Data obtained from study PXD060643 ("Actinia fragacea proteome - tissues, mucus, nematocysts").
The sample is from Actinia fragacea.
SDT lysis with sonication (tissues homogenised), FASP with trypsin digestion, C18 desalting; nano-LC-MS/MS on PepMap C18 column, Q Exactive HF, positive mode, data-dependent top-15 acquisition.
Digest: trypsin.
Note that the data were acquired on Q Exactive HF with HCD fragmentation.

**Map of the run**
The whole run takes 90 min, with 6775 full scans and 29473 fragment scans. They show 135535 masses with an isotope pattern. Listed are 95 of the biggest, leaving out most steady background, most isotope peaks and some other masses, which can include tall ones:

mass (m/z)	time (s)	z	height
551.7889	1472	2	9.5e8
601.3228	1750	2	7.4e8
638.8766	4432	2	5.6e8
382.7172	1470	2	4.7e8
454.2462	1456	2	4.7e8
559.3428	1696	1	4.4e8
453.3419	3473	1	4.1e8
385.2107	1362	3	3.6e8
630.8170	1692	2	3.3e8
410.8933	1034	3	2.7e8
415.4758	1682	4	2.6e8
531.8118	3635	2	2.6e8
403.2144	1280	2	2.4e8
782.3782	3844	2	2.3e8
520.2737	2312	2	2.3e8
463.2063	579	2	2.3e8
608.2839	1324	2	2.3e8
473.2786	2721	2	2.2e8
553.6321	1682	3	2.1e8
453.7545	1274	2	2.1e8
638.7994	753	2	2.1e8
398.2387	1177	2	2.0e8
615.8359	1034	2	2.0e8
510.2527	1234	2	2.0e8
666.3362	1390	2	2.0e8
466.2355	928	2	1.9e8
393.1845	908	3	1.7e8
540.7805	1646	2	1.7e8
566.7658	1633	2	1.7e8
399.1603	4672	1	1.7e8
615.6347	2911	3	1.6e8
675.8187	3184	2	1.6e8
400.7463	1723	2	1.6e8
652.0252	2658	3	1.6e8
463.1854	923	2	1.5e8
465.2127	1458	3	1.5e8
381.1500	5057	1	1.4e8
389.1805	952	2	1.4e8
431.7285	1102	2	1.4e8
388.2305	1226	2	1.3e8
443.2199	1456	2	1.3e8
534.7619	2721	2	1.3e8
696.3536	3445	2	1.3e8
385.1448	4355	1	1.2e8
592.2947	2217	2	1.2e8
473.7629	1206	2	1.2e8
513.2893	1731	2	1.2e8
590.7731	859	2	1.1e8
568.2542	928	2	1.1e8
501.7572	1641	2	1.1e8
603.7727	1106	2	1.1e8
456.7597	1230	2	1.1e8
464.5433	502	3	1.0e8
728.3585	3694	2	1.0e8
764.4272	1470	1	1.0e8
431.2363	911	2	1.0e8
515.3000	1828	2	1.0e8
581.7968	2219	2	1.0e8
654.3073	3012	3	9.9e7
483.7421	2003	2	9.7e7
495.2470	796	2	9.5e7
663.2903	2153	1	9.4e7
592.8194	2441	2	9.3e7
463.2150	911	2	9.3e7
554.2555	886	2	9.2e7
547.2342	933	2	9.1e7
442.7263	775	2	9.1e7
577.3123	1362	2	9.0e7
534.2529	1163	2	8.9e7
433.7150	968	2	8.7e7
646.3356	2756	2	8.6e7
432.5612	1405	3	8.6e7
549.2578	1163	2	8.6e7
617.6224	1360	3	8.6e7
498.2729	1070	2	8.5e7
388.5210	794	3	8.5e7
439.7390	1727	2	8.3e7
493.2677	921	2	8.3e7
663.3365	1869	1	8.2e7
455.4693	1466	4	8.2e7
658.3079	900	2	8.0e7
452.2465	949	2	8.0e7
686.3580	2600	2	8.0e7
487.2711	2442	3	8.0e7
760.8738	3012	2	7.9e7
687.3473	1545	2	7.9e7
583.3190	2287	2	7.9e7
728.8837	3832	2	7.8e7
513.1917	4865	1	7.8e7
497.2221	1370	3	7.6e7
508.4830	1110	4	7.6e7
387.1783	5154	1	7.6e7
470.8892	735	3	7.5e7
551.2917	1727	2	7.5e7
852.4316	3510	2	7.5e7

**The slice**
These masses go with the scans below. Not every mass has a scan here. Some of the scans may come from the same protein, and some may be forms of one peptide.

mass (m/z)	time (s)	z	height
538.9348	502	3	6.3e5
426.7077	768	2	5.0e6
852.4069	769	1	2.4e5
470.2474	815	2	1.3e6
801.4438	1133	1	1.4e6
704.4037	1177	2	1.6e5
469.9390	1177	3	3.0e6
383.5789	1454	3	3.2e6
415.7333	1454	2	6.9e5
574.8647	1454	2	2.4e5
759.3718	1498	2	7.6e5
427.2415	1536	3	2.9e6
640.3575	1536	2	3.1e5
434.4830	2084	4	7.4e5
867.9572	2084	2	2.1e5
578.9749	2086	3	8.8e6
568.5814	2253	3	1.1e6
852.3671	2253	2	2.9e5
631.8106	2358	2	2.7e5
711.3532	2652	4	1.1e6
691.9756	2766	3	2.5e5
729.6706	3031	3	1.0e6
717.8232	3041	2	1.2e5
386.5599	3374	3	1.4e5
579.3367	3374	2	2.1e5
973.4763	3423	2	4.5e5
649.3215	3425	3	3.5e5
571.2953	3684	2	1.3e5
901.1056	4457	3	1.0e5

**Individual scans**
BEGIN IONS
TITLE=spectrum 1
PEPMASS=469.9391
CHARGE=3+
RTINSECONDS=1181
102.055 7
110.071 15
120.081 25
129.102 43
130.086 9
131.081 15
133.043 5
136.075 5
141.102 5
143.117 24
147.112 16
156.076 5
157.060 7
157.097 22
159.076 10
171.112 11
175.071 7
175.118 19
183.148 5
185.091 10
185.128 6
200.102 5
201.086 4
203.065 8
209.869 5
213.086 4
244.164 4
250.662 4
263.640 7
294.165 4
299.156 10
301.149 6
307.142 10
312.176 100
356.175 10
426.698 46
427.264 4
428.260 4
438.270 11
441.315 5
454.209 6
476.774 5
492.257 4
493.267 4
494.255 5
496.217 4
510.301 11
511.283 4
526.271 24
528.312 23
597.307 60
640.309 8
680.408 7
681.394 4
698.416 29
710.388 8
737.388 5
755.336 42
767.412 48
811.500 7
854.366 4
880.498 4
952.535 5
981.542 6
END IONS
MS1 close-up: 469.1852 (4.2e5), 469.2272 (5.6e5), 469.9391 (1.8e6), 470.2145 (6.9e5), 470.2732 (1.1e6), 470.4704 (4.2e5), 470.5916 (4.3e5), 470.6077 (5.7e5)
Labelled peaks:
175.118,y1 +R
312.176,y2 +H
526.271,y4 +VD
263.640,y4^2
597.307,y5 +A
299.156,y5^2
710.388,y6 +I
767.412,y7 +G
880.498,y8 +I
981.542,y9 +T
427.264,b4
528.312,b5 +T
698.416,b7 +IG
811.500,b8 +I
294.165,y2-H2O
141.102,b3-H2O^2
510.301,b5-H2O
511.283,b5-NH3
680.408,b7-H2O
681.394,b7-NH3
143.117,int VA-CO
171.112,int VA
185.128,int IA
200.102,int AQ
301.149,int AQT
110.071,imm H
Hits:
#1 KVAQTIGIAVDHR (almost certain, 99%)
From: 60S ribosomal protein L13 (LOC116297837, A0A6P8I3C7, Actinia tenebrosa)

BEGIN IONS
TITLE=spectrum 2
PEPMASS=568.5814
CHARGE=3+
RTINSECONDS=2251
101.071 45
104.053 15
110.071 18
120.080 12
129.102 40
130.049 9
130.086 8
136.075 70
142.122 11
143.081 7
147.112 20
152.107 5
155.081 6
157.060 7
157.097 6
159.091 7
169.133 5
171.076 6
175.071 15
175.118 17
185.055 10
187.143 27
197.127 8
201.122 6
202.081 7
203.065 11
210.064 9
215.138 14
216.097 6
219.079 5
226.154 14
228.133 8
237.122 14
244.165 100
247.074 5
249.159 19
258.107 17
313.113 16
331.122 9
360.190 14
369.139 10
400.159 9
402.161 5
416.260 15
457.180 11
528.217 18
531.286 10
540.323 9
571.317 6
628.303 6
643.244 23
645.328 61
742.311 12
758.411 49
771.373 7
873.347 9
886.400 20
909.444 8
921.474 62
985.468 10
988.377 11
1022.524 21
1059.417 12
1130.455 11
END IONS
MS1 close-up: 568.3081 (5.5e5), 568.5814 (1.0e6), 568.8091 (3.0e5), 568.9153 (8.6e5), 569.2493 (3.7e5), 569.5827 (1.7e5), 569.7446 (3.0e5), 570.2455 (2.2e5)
Labelled peaks:
147.112,y1 +K
244.165,y2 +P
771.373,y7
886.400,y8 +D
985.468,y9 +V
203.065,b2 +DS
331.122,b3 +Q
402.161,b4 +A
129.102,y1-H2O
130.086,y1-NH3
226.154,y2-H2O
185.055,b2-H2O
313.113,b3-H2O
175.071,a2
258.107,int AAD
400.159,int HFD
457.180,int GHFD
101.071,imm Q
104.053,imm M
110.071,imm H
120.080,imm F
Hits:
#1 DSQAADMVDAGHFDPK (almost certain, 99%)
From: Spectrin beta chain (LOC116290061, A0A6P8HCV3, Actinia tenebrosa)

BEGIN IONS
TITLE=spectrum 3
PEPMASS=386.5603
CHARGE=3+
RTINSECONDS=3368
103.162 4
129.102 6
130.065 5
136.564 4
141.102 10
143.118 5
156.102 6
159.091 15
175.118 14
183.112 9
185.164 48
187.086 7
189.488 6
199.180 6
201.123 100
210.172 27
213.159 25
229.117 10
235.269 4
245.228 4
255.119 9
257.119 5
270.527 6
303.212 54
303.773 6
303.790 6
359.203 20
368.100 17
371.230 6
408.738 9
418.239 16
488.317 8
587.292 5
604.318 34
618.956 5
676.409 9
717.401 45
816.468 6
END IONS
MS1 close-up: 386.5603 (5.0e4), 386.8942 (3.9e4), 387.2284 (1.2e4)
Labelled peaks:
175.118,y1 +R
303.212,y2 +K
418.239,y3 +D
604.318,y4 +W
717.401,y5 +L
359.203,y5^2
816.468,y6 +V
408.738,y6^2
229.117,b2 +DL
587.292,y4-NH3
201.123,a2
185.164,int LV-CO
213.159,int LV
159.091,imm W
Hits:
#1 DLLVLWDKR (almost certain, 99%)
From: Spectrin beta chain (LOC116290061, A0A6P8HCV3, Actinia tenebrosa)

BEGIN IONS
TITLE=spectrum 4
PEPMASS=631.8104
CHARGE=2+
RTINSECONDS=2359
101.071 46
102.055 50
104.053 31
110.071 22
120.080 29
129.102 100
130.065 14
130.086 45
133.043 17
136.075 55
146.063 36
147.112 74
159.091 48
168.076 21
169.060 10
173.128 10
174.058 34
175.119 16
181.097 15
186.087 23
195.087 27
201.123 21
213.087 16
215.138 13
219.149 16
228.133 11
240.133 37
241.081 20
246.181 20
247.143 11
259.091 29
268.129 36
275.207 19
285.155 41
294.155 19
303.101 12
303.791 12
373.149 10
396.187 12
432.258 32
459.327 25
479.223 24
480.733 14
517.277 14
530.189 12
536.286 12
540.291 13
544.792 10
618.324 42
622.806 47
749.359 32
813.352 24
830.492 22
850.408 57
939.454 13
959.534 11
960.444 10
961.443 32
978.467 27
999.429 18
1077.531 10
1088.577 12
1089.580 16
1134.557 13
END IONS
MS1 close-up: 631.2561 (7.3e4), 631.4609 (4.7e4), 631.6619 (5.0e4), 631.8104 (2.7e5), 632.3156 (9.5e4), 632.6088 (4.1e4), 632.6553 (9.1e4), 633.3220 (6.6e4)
Labelled peaks:
147.112,y1 +K
246.181,y2 +V
432.258,y3 +W
618.324,y5 +GE
749.359,y6 +M
850.408,y7 +T
978.467,y8 +Q
1077.531,y9 +V
1134.557,y10 +G
186.087,b2 +QG
285.155,b3 +V
129.102,y1-H2O
130.086,y1-NH3
961.443,y8-NH3
480.733,y8-H2O^2
168.076,b2-H2O
169.060,b2-NH3
268.129,b3-NH3
396.187,b4-NH3
813.352,b8-H2O
999.429,b9-H2O
101.071,a1
622.806,parent-H2O^2
228.133,int VQ
373.149,int GEW
102.055,imm E
104.053,imm M
159.091,imm W
Hits:
#1 QGVQTMGEWVK (almost certain, 99%)
From: Spectrin beta chain (LOC116290061, A0A6P8HCV3, Actinia tenebrosa)

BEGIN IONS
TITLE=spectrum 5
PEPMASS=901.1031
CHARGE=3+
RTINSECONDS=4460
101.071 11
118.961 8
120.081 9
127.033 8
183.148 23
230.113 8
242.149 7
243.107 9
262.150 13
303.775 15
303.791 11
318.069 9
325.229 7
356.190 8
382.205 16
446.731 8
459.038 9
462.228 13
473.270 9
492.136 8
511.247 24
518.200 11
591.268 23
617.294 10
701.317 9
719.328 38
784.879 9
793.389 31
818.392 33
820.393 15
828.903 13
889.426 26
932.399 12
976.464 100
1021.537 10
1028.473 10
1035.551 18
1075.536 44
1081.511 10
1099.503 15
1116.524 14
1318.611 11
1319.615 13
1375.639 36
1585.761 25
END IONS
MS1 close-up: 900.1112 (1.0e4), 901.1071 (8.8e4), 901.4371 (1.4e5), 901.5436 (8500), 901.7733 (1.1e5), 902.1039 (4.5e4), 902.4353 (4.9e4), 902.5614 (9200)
Labelled peaks:
262.150,y2 +SR
462.228,y4 +EA
591.268,y5 +E
719.328,y6 +Q
818.392,y7 +V
889.426,y8 +A
976.464,y9 +S
1075.536,y10 +V
1318.611,y12 +NE
1375.639,y13 +G
1585.761,y15 +PI
793.389,y15^2
828.903,y16^2 +A
356.190,b3 +NLQ
617.294,b5 +NF
932.399,b8 +EAD
1116.524,b10 +LA
701.317,y6-H2O
784.879,y15-NH3^2
820.393,y16-NH3^2
1028.473,b9-NH3
1099.503,b10-NH3
242.149,int LQ
243.107,int QN
382.205,int PIGN
511.247,int PIGNE
101.071,imm Q
120.081,imm F
1319.615,y12 13C
Hits:
#1 NLQNFEADLAPIGNEVSAVQEEASR (almost certain, 99%)
From: Spectrin beta chain (LOC116290061, A0A6P8HCV3, Actinia tenebrosa)

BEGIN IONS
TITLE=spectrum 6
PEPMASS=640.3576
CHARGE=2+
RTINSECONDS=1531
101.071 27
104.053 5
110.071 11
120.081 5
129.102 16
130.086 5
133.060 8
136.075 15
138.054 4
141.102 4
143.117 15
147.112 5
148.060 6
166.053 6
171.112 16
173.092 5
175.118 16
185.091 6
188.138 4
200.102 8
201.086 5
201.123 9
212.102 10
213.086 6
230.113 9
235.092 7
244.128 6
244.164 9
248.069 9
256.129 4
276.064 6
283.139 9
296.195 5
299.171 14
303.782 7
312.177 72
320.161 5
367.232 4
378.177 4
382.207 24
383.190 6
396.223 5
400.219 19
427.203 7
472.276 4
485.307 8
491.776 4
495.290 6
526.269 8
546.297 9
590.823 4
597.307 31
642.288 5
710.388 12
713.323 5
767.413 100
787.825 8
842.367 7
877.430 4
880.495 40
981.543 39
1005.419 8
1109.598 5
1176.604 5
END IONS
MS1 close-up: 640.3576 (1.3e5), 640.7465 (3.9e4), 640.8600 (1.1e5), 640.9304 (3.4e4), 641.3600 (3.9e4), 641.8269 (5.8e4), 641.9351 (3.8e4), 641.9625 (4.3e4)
Compared with scan 1, this peptide measures about 128.09 Da lighter. Shared peaks include scan 1's y1, y2, y4, y5, y6, y7, y8 and y9. Shifted by that mass: that scan's b4 to 299.171 (b3 here), b5 to 400.219 (b4 here).
Labelled peaks:
175.118,y1 +R
312.177,y2 +H
427.203,y3 +D
526.269,y4 +V
597.307,y5 +A
710.388,y6 +I
767.413,y7 +G
880.495,y8 +I
981.543,y9 +T
1109.598,y10 +Q
590.823,y11^2 +A
171.112,b2 +VA
299.171,b3 +Q
400.219,b4 +T
546.297,y10-H2O^2
382.207,b4-H2O
383.190,b4-NH3
495.290,b5-H2O
143.117,a2
200.102,int AQ
212.102,int QT-H2O
230.113,int QT
101.071,imm Q
110.071,imm H
Hits:
#1 VAQTIGIAVDHR (almost certain, 99%)
From: 60S ribosomal protein L13 (LOC116297837, A0A6P8I3C7, Actinia tenebrosa)

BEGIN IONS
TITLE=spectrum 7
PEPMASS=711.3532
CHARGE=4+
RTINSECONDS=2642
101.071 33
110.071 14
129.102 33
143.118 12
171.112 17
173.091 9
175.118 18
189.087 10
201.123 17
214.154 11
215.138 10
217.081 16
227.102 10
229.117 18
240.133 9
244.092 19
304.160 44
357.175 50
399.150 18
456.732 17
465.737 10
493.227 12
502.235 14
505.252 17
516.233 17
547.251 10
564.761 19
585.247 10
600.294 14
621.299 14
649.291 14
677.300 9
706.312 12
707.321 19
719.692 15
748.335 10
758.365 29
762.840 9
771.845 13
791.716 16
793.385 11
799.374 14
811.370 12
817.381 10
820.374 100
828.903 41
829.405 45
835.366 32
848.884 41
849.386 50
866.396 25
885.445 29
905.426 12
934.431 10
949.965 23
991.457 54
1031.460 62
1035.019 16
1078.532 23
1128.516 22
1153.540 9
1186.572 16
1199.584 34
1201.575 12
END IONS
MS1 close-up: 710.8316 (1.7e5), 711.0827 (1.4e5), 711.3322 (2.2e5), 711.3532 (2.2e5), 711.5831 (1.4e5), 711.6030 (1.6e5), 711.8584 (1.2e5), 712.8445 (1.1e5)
Labelled peaks:
175.118,y1 +R
304.160,y2 +E
758.365,y6
1199.584,y10
600.294,y10^2
793.385,y13^2 +Q(+0.98)EK
828.903,y14^2 +A
885.445,y15^2 +I
949.965,y16^2 +E
1035.019,y18^2 +GL
1078.532,y19^2 +S
1186.572,y21^2 +SE
229.117,b2 +LD
357.175,b3 +Q
201.123,a2
101.071,imm Q
829.405,y14^2 13C
Hits:
#1 LDQISESGLEIAQ(+0.98)EKPESKPEIDER at M+1 (highly likely, 85%)
From: Spectrin beta chain (LOC116290061, A0A6P8HCV3, Actinia tenebrosa)

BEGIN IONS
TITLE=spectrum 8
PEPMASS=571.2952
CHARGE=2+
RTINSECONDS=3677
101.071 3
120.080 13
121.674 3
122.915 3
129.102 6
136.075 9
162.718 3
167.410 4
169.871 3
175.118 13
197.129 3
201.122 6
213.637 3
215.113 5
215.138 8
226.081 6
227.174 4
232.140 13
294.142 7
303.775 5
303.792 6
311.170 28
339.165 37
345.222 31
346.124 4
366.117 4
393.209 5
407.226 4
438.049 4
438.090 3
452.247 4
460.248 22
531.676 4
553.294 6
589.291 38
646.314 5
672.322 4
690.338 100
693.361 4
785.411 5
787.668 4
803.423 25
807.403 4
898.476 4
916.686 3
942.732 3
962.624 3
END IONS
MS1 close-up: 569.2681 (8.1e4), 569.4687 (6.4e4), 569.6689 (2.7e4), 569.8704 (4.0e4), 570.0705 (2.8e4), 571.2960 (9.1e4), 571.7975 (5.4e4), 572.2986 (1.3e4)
Labelled peaks:
175.118,y1 +R
232.140,y2 +G
345.222,y3 +L
460.248,y4 +D
589.291,y5 +E
690.338,y6 +T
803.423,y7 +L
226.081,b2 +(-17.03)-QN
339.165,b3 +L
452.247,b4 +L
553.294,b5 +T
215.113,y2-NH3
672.322,y6-H2O
785.411,y7-H2O
393.209,y7-H2O^2
311.170,a3
197.129,int LT-H2O
215.138,int LT
227.174,int LL
346.124,int TED
101.071,imm Q
Hits:
#1 (-17.03)-QNLLTEDLGR (almost certain, 99%)
From: Spectrin beta chain (LOC116290061, A0A6P8HCV3, Actinia tenebrosa)

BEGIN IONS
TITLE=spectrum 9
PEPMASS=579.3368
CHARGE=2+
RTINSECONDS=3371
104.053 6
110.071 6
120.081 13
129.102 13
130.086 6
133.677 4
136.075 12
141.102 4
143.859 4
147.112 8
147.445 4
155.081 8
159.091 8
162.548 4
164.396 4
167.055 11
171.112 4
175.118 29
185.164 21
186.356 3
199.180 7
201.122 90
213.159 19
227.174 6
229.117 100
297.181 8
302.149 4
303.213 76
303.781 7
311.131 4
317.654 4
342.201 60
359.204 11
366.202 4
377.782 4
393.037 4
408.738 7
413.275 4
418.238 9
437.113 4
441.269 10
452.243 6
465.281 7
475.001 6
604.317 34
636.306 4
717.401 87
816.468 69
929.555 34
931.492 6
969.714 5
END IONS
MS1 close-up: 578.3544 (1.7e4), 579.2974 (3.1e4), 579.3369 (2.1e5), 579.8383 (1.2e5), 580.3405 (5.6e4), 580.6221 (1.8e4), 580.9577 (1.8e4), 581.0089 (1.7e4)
The same neutral mass as scan 3, at another charge and at about the same time. Shared peaks include scan 3's y1, y2, y3, y4, y5, y5^2, y6 and y6^2.
Labelled peaks:
175.118,y1 +R
303.213,y2 +K
418.238,y3 +D
604.317,y4 +W
717.401,y5 +L
359.204,y5^2
816.468,y6 +V
408.738,y6^2
929.555,y7 +L
465.281,y7^2
229.117,b2 +DL
342.201,b3 +L
441.269,b4 +V
201.122,a2
413.275,a4
185.164,int LV-CO
199.180,int LL-CO
213.159,int LV
227.174,int LL
159.091,imm W
Hits:
#1 DLLVLWDKR (almost certain, 99%)
From: Spectrin beta chain (LOC116290061, A0A6P8HCV3, Actinia tenebrosa)

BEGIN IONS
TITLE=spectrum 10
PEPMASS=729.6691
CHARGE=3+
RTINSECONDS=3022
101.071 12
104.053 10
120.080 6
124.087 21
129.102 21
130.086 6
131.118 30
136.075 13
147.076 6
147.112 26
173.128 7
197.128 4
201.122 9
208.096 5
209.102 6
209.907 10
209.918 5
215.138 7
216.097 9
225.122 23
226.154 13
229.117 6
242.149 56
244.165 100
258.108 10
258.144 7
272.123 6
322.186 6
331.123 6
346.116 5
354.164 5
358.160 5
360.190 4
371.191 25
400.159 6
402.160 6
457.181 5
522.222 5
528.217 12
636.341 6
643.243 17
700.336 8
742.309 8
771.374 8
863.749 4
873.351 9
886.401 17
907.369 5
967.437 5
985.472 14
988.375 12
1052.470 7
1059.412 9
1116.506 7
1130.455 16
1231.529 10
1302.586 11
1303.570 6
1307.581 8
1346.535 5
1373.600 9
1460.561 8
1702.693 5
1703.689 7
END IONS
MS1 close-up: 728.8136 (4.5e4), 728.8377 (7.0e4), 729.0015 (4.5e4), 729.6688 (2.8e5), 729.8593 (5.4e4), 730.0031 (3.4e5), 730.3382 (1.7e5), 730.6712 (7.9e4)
Against scan 2, the neutral mass is about 483.26 Da heavier. Recurring here: scan 2's y1, y2, y7, y8 and y9.
Labelled peaks:
147.112,y1 +K
244.165,y2 +P
700.336,y6
771.374,y7 +A
886.401,y8 +D
985.472,y9 +V
1116.506,y10 +M
1231.529,y11 +D
1373.600,y13 +AA
242.149,b2 +LQ
371.191,b3 +E
129.102,y1-H2O
130.086,y1-NH3
226.154,y2-H2O
225.122,b2-NH3
354.164,b3-NH3
201.122,int LD-CO
216.097,int SQ
229.117,int LD
258.108,int QE
331.123,int DSQ
358.160,int ELD
400.159,int HFD
402.160,int DSQA
457.181,int GHFD
101.071,imm Q
104.053,imm M
120.080,imm F
Hits:
#1 LQELDSQAADMVDAGHFDPK (almost certain, 99%)
From: Spectrin beta chain (LOC116290061, A0A6P8HCV3, Actinia tenebrosa)

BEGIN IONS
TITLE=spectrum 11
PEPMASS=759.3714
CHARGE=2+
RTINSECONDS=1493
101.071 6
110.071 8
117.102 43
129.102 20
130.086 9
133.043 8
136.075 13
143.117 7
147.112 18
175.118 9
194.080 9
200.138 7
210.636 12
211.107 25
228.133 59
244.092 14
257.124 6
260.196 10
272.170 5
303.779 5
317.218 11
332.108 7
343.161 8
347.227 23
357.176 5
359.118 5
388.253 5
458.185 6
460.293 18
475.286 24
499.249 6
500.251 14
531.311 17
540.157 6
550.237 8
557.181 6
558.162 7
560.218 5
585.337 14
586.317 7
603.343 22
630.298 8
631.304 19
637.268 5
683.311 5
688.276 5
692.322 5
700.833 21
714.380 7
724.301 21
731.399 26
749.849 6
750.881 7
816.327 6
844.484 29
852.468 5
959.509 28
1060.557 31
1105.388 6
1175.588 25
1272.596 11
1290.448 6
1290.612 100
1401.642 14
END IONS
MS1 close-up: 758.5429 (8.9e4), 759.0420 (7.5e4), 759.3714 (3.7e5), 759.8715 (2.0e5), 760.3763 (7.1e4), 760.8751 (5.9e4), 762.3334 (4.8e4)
Labelled peaks:
147.112,y1 +K
260.196,y2 +L
347.227,y3 +S
475.286,y4 +Q
603.343,y5 +Q
731.399,y6 +Q
844.484,y7 +L
959.509,y8 +D
1060.557,y9 +T
1175.588,y10 +D
1290.612,y11 +D
228.133,b2 +VQ
343.161,b3 +D
458.185,b4 +D
129.102,y1-H2O
130.086,y1-NH3
585.337,y5-H2O
586.317,y5-NH3
714.380,y6-NH3
1272.596,y11-H2O
1401.642,y12-NH3
700.833,y12-H2O^2
211.107,b2-NH3
200.138,a2
244.092,int QD
257.124,int QQ
332.108,int DDT
357.176,int DLQ
359.118,int QDD
101.071,imm Q
Hits:
#1 VQDDTDLQQQSLK (almost certain, 99%)
From: Spectrin beta chain (LOC116290061, A0A6P8HCV3, Actinia tenebrosa)

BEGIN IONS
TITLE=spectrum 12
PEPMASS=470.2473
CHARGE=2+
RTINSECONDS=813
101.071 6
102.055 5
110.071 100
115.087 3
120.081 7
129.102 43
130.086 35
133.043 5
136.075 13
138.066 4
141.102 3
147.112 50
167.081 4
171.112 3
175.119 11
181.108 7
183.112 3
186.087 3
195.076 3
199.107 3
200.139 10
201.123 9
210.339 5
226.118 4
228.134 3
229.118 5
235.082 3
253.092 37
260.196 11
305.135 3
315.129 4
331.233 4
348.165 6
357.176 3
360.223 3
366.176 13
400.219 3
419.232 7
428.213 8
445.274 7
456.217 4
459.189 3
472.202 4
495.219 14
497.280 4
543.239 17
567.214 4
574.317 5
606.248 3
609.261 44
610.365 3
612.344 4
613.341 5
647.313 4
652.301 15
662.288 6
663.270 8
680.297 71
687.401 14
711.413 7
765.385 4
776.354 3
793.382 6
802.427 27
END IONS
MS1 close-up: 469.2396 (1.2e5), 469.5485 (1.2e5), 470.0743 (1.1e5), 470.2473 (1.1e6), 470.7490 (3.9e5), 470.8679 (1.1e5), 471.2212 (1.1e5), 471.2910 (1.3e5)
Labelled peaks:
147.112,y1 +K
260.196,y2 +I
331.233,y3 +A
445.274,y4 +N
574.317,y5 +E
687.401,y6 +I
802.427,y7 +D
253.092,b2 +HD
366.176,b3 +I
495.219,b4 +E
609.261,b5 +N
305.135,b5^2
680.297,b6 +A
793.382,b7 +I
129.102,y1-H2O
130.086,y1-NH3
235.082,b2-H2O
348.165,b3-H2O
662.288,b6-H2O
663.270,b6-NH3
776.354,b7-NH3
652.301,a6
765.385,a7
186.087,int NA
201.123,int DI-CO
229.118,int DI
315.129,int ENA
357.176,int IEN
428.213,int IENA
472.202,int DIEN
102.055,imm E
110.071,imm H
Hits:
#1 HDIENAIK (almost certain, 99%)
From: Protein disulfide-isomerase (LOC116299976, A0A6P8I7L6, Actinia tenebrosa)

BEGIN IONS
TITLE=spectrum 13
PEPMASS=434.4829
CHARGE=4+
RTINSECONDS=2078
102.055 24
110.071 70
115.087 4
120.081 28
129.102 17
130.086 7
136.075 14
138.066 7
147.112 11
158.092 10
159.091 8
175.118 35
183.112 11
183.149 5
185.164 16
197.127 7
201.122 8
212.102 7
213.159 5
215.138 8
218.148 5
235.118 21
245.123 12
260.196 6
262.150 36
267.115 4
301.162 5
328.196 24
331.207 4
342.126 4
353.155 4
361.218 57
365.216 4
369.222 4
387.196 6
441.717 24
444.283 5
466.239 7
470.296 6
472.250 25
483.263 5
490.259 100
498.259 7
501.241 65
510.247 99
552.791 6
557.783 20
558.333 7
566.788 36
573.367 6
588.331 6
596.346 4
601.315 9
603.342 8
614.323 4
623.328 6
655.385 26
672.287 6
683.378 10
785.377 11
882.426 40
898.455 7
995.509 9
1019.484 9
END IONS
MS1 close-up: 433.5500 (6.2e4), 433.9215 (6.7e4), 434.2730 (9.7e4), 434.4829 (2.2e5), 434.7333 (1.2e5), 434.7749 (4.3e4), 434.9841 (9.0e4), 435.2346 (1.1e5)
Labelled peaks:
175.118,y1 +R
262.150,y2 +S
361.218,y3 +V
490.259,y4 +E
603.342,y5 +L
235.118,b2 +HP
1019.484,b9
510.247,b9^2
566.788,b10^2 +L
623.328,b11^2 +L
158.092,y1-NH3
245.123,y2-NH3
472.250,y4-H2O
601.315,b5-H2O
301.162,b5-H2O^2
501.241,b9-H2O^2
557.783,b10-H2O^2
614.323,b11-H2O^2
102.055,imm E
110.071,imm H
Hits:
#1 HPLDRPSTDLLEVSR (almost certain, 99%)
From: Spectrin beta chain (LOC116290061, A0A6P8HCV3, Actinia tenebrosa)

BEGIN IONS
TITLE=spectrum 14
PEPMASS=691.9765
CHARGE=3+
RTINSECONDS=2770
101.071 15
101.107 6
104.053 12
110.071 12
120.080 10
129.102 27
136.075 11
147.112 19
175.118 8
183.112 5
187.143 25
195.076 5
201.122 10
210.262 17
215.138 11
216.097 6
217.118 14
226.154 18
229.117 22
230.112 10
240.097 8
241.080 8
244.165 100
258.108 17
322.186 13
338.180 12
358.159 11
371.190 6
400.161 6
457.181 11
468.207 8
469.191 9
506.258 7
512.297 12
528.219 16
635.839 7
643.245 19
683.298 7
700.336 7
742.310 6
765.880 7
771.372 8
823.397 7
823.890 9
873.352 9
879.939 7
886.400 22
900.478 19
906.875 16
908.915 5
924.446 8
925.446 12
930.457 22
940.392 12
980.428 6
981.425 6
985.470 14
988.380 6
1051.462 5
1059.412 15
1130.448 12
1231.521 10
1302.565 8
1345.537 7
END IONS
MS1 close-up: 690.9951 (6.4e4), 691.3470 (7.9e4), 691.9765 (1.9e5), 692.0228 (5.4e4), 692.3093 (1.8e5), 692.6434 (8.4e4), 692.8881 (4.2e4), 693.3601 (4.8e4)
Compared with scan 10, this peptide measures about 113.08 Da lighter. Recurring here: that scan's y1, y2, y6, y7, y8, y9 and y11. Moved by the same mass: scan 10's b3 to 258.108 (b2 here).
Labelled peaks:
147.112,y1 +K
244.165,y2 +P
506.258,y4 +FD
700.336,y6 +GH
771.372,y7 +A
886.400,y8 +D
985.470,y9 +V
1231.521,y11 +DM
1302.565,y12 +A
908.915,y17^2
258.108,b2 +QE
371.190,b3 +L
129.102,y1-H2O
226.154,y2-H2O
240.097,b2-H2O
241.080,b2-NH3
468.207,b4-H2O
469.191,b4-NH3
683.298,b6-H2O
940.392,b9-H2O
906.875,b17-H2O^2
101.071,a1
230.112,a2
201.122,int LD-CO
216.097,int SQ
229.117,int LD
358.159,int ELD
400.161,int HFD
457.181,int GHFD
101.107,imm K
104.053,imm M
110.071,imm H
120.080,imm F
Hits:
#1 QELDSQAADMVDAGHFDPK (almost certain, 99%)
From: Spectrin beta chain (LOC116290061, A0A6P8HCV3, Actinia tenebrosa)

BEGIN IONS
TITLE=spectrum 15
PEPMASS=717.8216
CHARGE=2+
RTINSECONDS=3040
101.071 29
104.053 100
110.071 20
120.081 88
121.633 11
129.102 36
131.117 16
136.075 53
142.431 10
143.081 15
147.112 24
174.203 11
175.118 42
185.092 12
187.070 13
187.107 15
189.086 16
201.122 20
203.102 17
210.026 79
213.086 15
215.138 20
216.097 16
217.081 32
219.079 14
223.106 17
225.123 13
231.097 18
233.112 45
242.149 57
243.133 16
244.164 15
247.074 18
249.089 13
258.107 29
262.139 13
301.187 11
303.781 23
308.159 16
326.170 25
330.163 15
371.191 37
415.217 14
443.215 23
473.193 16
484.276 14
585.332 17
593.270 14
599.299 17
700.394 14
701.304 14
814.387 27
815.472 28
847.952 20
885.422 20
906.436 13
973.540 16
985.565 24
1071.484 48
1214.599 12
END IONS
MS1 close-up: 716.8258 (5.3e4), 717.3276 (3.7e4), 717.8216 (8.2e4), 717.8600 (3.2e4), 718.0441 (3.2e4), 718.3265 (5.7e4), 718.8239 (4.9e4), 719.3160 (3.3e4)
Against scan 10, the neutral mass is about 752.36 Da lighter. Shared peaks include scan 10's b2 and b3. Shifted by that mass: that scan's y9 to 233.112 (y2 here).
Labelled peaks:
233.112,y2 +VD
242.149,b2 +LQ
371.191,b3 +E
484.276,b4 +L
599.299,b5 +D
814.387,b7 +SQ
885.422,b8 +A
1071.484,b10 +AD
225.123,b2-NH3
258.107,int AAD
101.071,imm Q
104.053,imm M
Hits:
#1 LQELDSQAADMVD (almost certain, 99%)
From: Spectrin beta chain (LOC116290061, A0A6P8HCV3, Actinia tenebrosa)

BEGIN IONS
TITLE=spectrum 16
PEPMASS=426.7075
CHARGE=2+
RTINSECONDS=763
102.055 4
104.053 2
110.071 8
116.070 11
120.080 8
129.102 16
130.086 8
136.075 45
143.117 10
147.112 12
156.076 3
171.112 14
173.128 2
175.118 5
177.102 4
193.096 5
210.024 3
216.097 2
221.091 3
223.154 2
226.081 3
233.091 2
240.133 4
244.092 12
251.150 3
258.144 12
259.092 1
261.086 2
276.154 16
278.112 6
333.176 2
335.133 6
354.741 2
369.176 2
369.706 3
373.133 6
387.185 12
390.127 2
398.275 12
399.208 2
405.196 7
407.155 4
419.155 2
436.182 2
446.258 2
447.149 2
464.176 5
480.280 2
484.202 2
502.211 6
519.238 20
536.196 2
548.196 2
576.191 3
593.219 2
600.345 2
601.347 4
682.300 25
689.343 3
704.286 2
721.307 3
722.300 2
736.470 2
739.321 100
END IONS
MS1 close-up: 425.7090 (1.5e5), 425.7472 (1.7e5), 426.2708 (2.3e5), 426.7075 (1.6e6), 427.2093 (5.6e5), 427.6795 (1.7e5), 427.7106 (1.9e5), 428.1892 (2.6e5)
Labelled peaks:
147.112,y1 +K
276.154,y2 +E
333.176,y3 +G
446.258,y4 +L
689.343,y6 +NE
278.112,b2 +YN
407.155,b3 +E
129.102,y1-H2O
130.086,y1-NH3
258.144,y2-H2O
261.086,b2-NH3
390.127,b3-NH3
102.055,imm E
136.075,imm Y
Hits:
#1 YNELGEK (almost certain, 99%)
From: Protein disulfide-isomerase (LOC116299976, A0A6P8I7L6, Actinia tenebrosa)

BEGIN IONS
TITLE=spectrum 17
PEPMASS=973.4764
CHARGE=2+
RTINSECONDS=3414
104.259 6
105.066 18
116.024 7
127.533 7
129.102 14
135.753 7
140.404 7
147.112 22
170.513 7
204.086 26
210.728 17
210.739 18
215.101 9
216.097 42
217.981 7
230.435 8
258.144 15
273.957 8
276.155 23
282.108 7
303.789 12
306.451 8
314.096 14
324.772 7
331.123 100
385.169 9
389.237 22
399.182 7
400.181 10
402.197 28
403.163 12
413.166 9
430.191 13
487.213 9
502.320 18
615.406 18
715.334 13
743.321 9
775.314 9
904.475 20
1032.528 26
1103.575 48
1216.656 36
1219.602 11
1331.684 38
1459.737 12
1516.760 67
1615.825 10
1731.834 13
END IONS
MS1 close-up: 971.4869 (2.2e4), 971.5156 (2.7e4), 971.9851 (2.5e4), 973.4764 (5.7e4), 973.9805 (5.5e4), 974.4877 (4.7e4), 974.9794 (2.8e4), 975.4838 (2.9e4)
Labelled peaks:
147.112,y1 +K
276.155,y2 +E
389.237,y3 +I
502.320,y4 +L
615.406,y5 +L
904.475,y7 +C(+57.02)E
1032.528,y8 +Q
1103.575,y9 +A
1216.656,y10 +L
1331.684,y11 +D
1459.737,y12 +Q
1516.760,y13 +G
1615.825,y14 +V
216.097,b2 +SQ
331.123,b3 +D
430.191,b4 +V
487.213,b5 +G
129.102,y1-H2O
258.144,y2-H2O
314.096,b3-NH3
413.166,b4-NH3
402.197,a4
215.101,int DV
400.181,int QDVG
403.163,int C(+57.02)EL
Hits:
#1 SQDVGQDLAQC(+57.02)ELLIEK (almost certain, 99%)
From: Spectrin beta chain (LOC116290061, A0A6P8HCV3, Actinia tenebrosa)

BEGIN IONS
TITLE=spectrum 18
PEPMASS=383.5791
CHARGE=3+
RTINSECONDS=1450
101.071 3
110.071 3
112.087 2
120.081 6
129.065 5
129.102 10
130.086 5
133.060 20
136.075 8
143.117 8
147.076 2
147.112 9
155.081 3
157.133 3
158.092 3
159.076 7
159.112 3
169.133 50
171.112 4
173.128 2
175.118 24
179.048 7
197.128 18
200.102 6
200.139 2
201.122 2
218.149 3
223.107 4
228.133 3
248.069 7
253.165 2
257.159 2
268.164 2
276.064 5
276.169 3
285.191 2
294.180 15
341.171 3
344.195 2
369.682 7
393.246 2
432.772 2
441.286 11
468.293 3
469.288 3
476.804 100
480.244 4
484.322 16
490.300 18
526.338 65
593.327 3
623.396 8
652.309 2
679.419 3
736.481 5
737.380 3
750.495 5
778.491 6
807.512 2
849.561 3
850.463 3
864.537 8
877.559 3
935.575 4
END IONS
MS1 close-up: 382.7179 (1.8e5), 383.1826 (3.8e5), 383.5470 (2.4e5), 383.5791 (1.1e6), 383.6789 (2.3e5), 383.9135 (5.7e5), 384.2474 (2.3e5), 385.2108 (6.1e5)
Labelled peaks:
175.118,y1 +R
484.322,y4 +PIV
441.286,y8^2
476.804,y9^2 +A
526.338,y10^2 +V
197.128,b2 +PV
268.164,b3 +A
158.092,y1-NH3
257.159,y2-NH3
623.396,y5-NH3
736.481,y6-NH3
807.512,y7-NH3
864.537,y8-NH3
432.772,y8-NH3^2
935.575,y9-NH3
468.293,y9-NH3^2
169.133,a2
101.071,int AG-CO
129.065,int AG
143.117,int VA-CO
171.112,int VA
200.102,int AGA
228.133,int VAG
112.087,imm R-NH3
Hits:
#1 PVAGAIRPIVR (almost certain, 99%)
From: 60S ribosomal protein L13 (LOC116297837, A0A6P8I3C7, Actinia tenebrosa)

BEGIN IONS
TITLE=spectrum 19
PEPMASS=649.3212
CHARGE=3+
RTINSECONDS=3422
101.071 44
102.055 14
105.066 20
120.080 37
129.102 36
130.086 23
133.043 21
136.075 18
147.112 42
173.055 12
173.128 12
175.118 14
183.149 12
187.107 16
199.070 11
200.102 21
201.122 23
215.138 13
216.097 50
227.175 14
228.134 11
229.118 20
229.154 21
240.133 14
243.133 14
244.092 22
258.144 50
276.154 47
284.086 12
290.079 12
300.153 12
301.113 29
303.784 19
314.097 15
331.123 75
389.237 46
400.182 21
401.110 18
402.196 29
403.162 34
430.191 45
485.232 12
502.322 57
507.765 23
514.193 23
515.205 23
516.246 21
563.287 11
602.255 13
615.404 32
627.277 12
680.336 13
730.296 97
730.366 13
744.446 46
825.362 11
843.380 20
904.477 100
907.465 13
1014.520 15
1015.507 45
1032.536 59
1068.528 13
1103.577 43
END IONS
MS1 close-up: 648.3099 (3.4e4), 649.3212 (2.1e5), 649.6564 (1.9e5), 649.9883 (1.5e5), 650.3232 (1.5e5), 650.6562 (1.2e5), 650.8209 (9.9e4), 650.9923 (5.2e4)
Same neutral mass as scan 17, at another charge and at about the same time. Shared peaks include scan 17's y1, y2, y3, y4, y5, y7, y8 and y9.
Labelled peaks:
147.112,y1 +K
276.154,y2 +E
389.237,y3 +I
502.322,y4 +L
615.404,y5 +L
744.446,y6 +E
904.477,y7 +C(+57.02)
1032.536,y8 +Q
1103.577,y9 +A
730.366,y12^2 +QDL
216.097,b2 +SQ
331.123,b3 +D
430.191,b4 +V
730.296,b7 +GQD
843.380,b8 +L
129.102,y1-H2O
130.086,y1-NH3
258.144,y2-H2O
1014.520,y8-H2O
1015.507,y8-NH3
507.765,y8-H2O^2
199.070,b2-NH3
314.097,b3-NH3
825.362,b8-H2O
402.196,a4
200.102,int AQ
201.122,int DL-CO
215.138,int EL-CO
227.175,int LL
229.118,int DL
243.133,int EL
244.092,int QD
290.079,int C(+57.02)E
300.153,int DLA
301.113,int GQD
400.182,int QDVG
403.162,int C(+57.02)EL
516.246,int C(+57.02)ELL
101.071,imm Q
102.055,imm E
133.043,imm C(cam)
Hits:
#1 SQDVGQDLAQC(+57.02)ELLIEK (almost certain, 99%)
From: Spectrin beta chain (LOC116290061, A0A6P8HCV3, Actinia tenebrosa)

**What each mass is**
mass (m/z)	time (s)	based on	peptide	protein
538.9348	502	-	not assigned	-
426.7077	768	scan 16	YNELGEK	Protein disulfide-isomerase (A0A6P8I7L6)
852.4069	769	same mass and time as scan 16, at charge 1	YNELGEK	Protein disulfide-isomerase (A0A6P8I7L6)
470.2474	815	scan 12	HDIENAIK	Protein disulfide-isomerase (A0A6P8I7L6)
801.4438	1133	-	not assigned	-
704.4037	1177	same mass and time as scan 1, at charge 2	KVAQTIGIAVDHR	60S ribosomal protein L13 (A0A6P8I3C7)
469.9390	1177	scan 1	KVAQTIGIAVDHR	60S ribosomal protein L13 (A0A6P8I3C7)
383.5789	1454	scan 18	PVAGAIRPIVR	60S ribosomal protein L13 (A0A6P8I3C7)
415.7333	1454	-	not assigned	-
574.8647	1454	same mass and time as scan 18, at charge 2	PVAGAIRPIVR	60S ribosomal protein L13 (A0A6P8I3C7)
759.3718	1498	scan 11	VQDDTDLQQQSLK	Spectrin beta chain (A0A6P8HCV3)
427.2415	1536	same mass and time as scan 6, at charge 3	VAQTIGIAVDHR	60S ribosomal protein L13 (A0A6P8I3C7)
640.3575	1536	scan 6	VAQTIGIAVDHR	60S ribosomal protein L13 (A0A6P8I3C7)
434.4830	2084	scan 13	HPLDRPSTDLLEVSR	Spectrin beta chain (A0A6P8HCV3)
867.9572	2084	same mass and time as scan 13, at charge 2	HPLDRPSTDLLEVSR	Spectrin beta chain (A0A6P8HCV3)
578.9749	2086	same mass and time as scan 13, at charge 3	HPLDRPSTDLLEVSR	Spectrin beta chain (A0A6P8HCV3)
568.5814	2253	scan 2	DSQAADMVDAGHFDPK	Spectrin beta chain (A0A6P8HCV3)
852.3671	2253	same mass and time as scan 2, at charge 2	DSQAADMVDAGHFDPK	Spectrin beta chain (A0A6P8HCV3)
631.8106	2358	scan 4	QGVQTMGEWVK	Spectrin beta chain (A0A6P8HCV3)
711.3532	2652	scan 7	LDQISESGLEIAQ(+0.98)EKPESKPEIDER at M+1	Spectrin beta chain (A0A6P8HCV3)
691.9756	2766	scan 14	QELDSQAADMVDAGHFDPK	Spectrin beta chain (A0A6P8HCV3)
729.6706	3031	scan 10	LQELDSQAADMVDAGHFDPK	Spectrin beta chain (A0A6P8HCV3)
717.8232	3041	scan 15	LQELDSQAADMVD	Spectrin beta chain (A0A6P8HCV3)
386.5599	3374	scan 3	DLLVLWDKR	Spectrin beta chain (A0A6P8HCV3)
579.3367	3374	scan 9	DLLVLWDKR	Spectrin beta chain (A0A6P8HCV3)
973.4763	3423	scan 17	SQDVGQDLAQC(+57.02)ELLIEK	Spectrin beta chain (A0A6P8HCV3)
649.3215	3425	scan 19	SQDVGQDLAQC(+57.02)ELLIEK	Spectrin beta chain (A0A6P8HCV3)
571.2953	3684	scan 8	(-17.03)-QNLLTEDLGR	Spectrin beta chain (A0A6P8HCV3)
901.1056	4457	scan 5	NLQNFEADLAPIGNEVSAVQEEASR	Spectrin beta chain (A0A6P8HCV3)

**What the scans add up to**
- Scans 1, 6 and 18: 3 peptides of 60S ribosomal protein L13 (LOC116297837, A0A6P8I3C7, Actinia tenebrosa). These scans cover residues 50-60 and 89-101 of its 211 residues.
- Scans 2, 3, 4, 5, 7, 8, 9, 10, 11, 13, 14, 15, 17 and 19: 12 peptides of Spectrin beta chain (LOC116290061, A0A6P8HCV3, Actinia tenebrosa). These scans cover residues 9-23, 1174-1186, 1198-1206, 1375-1399, 1432-1442, 1481-1500, 1768-1784, 1870-1879 and 1890-1914 of its 2363 residues.
- Scans 12 and 16: 2 peptides of Protein disulfide-isomerase (LOC116299976, A0A6P8I7L6, Actinia tenebrosa). These scans cover residues 510-517 and 1195-1201 of its 1286 residues.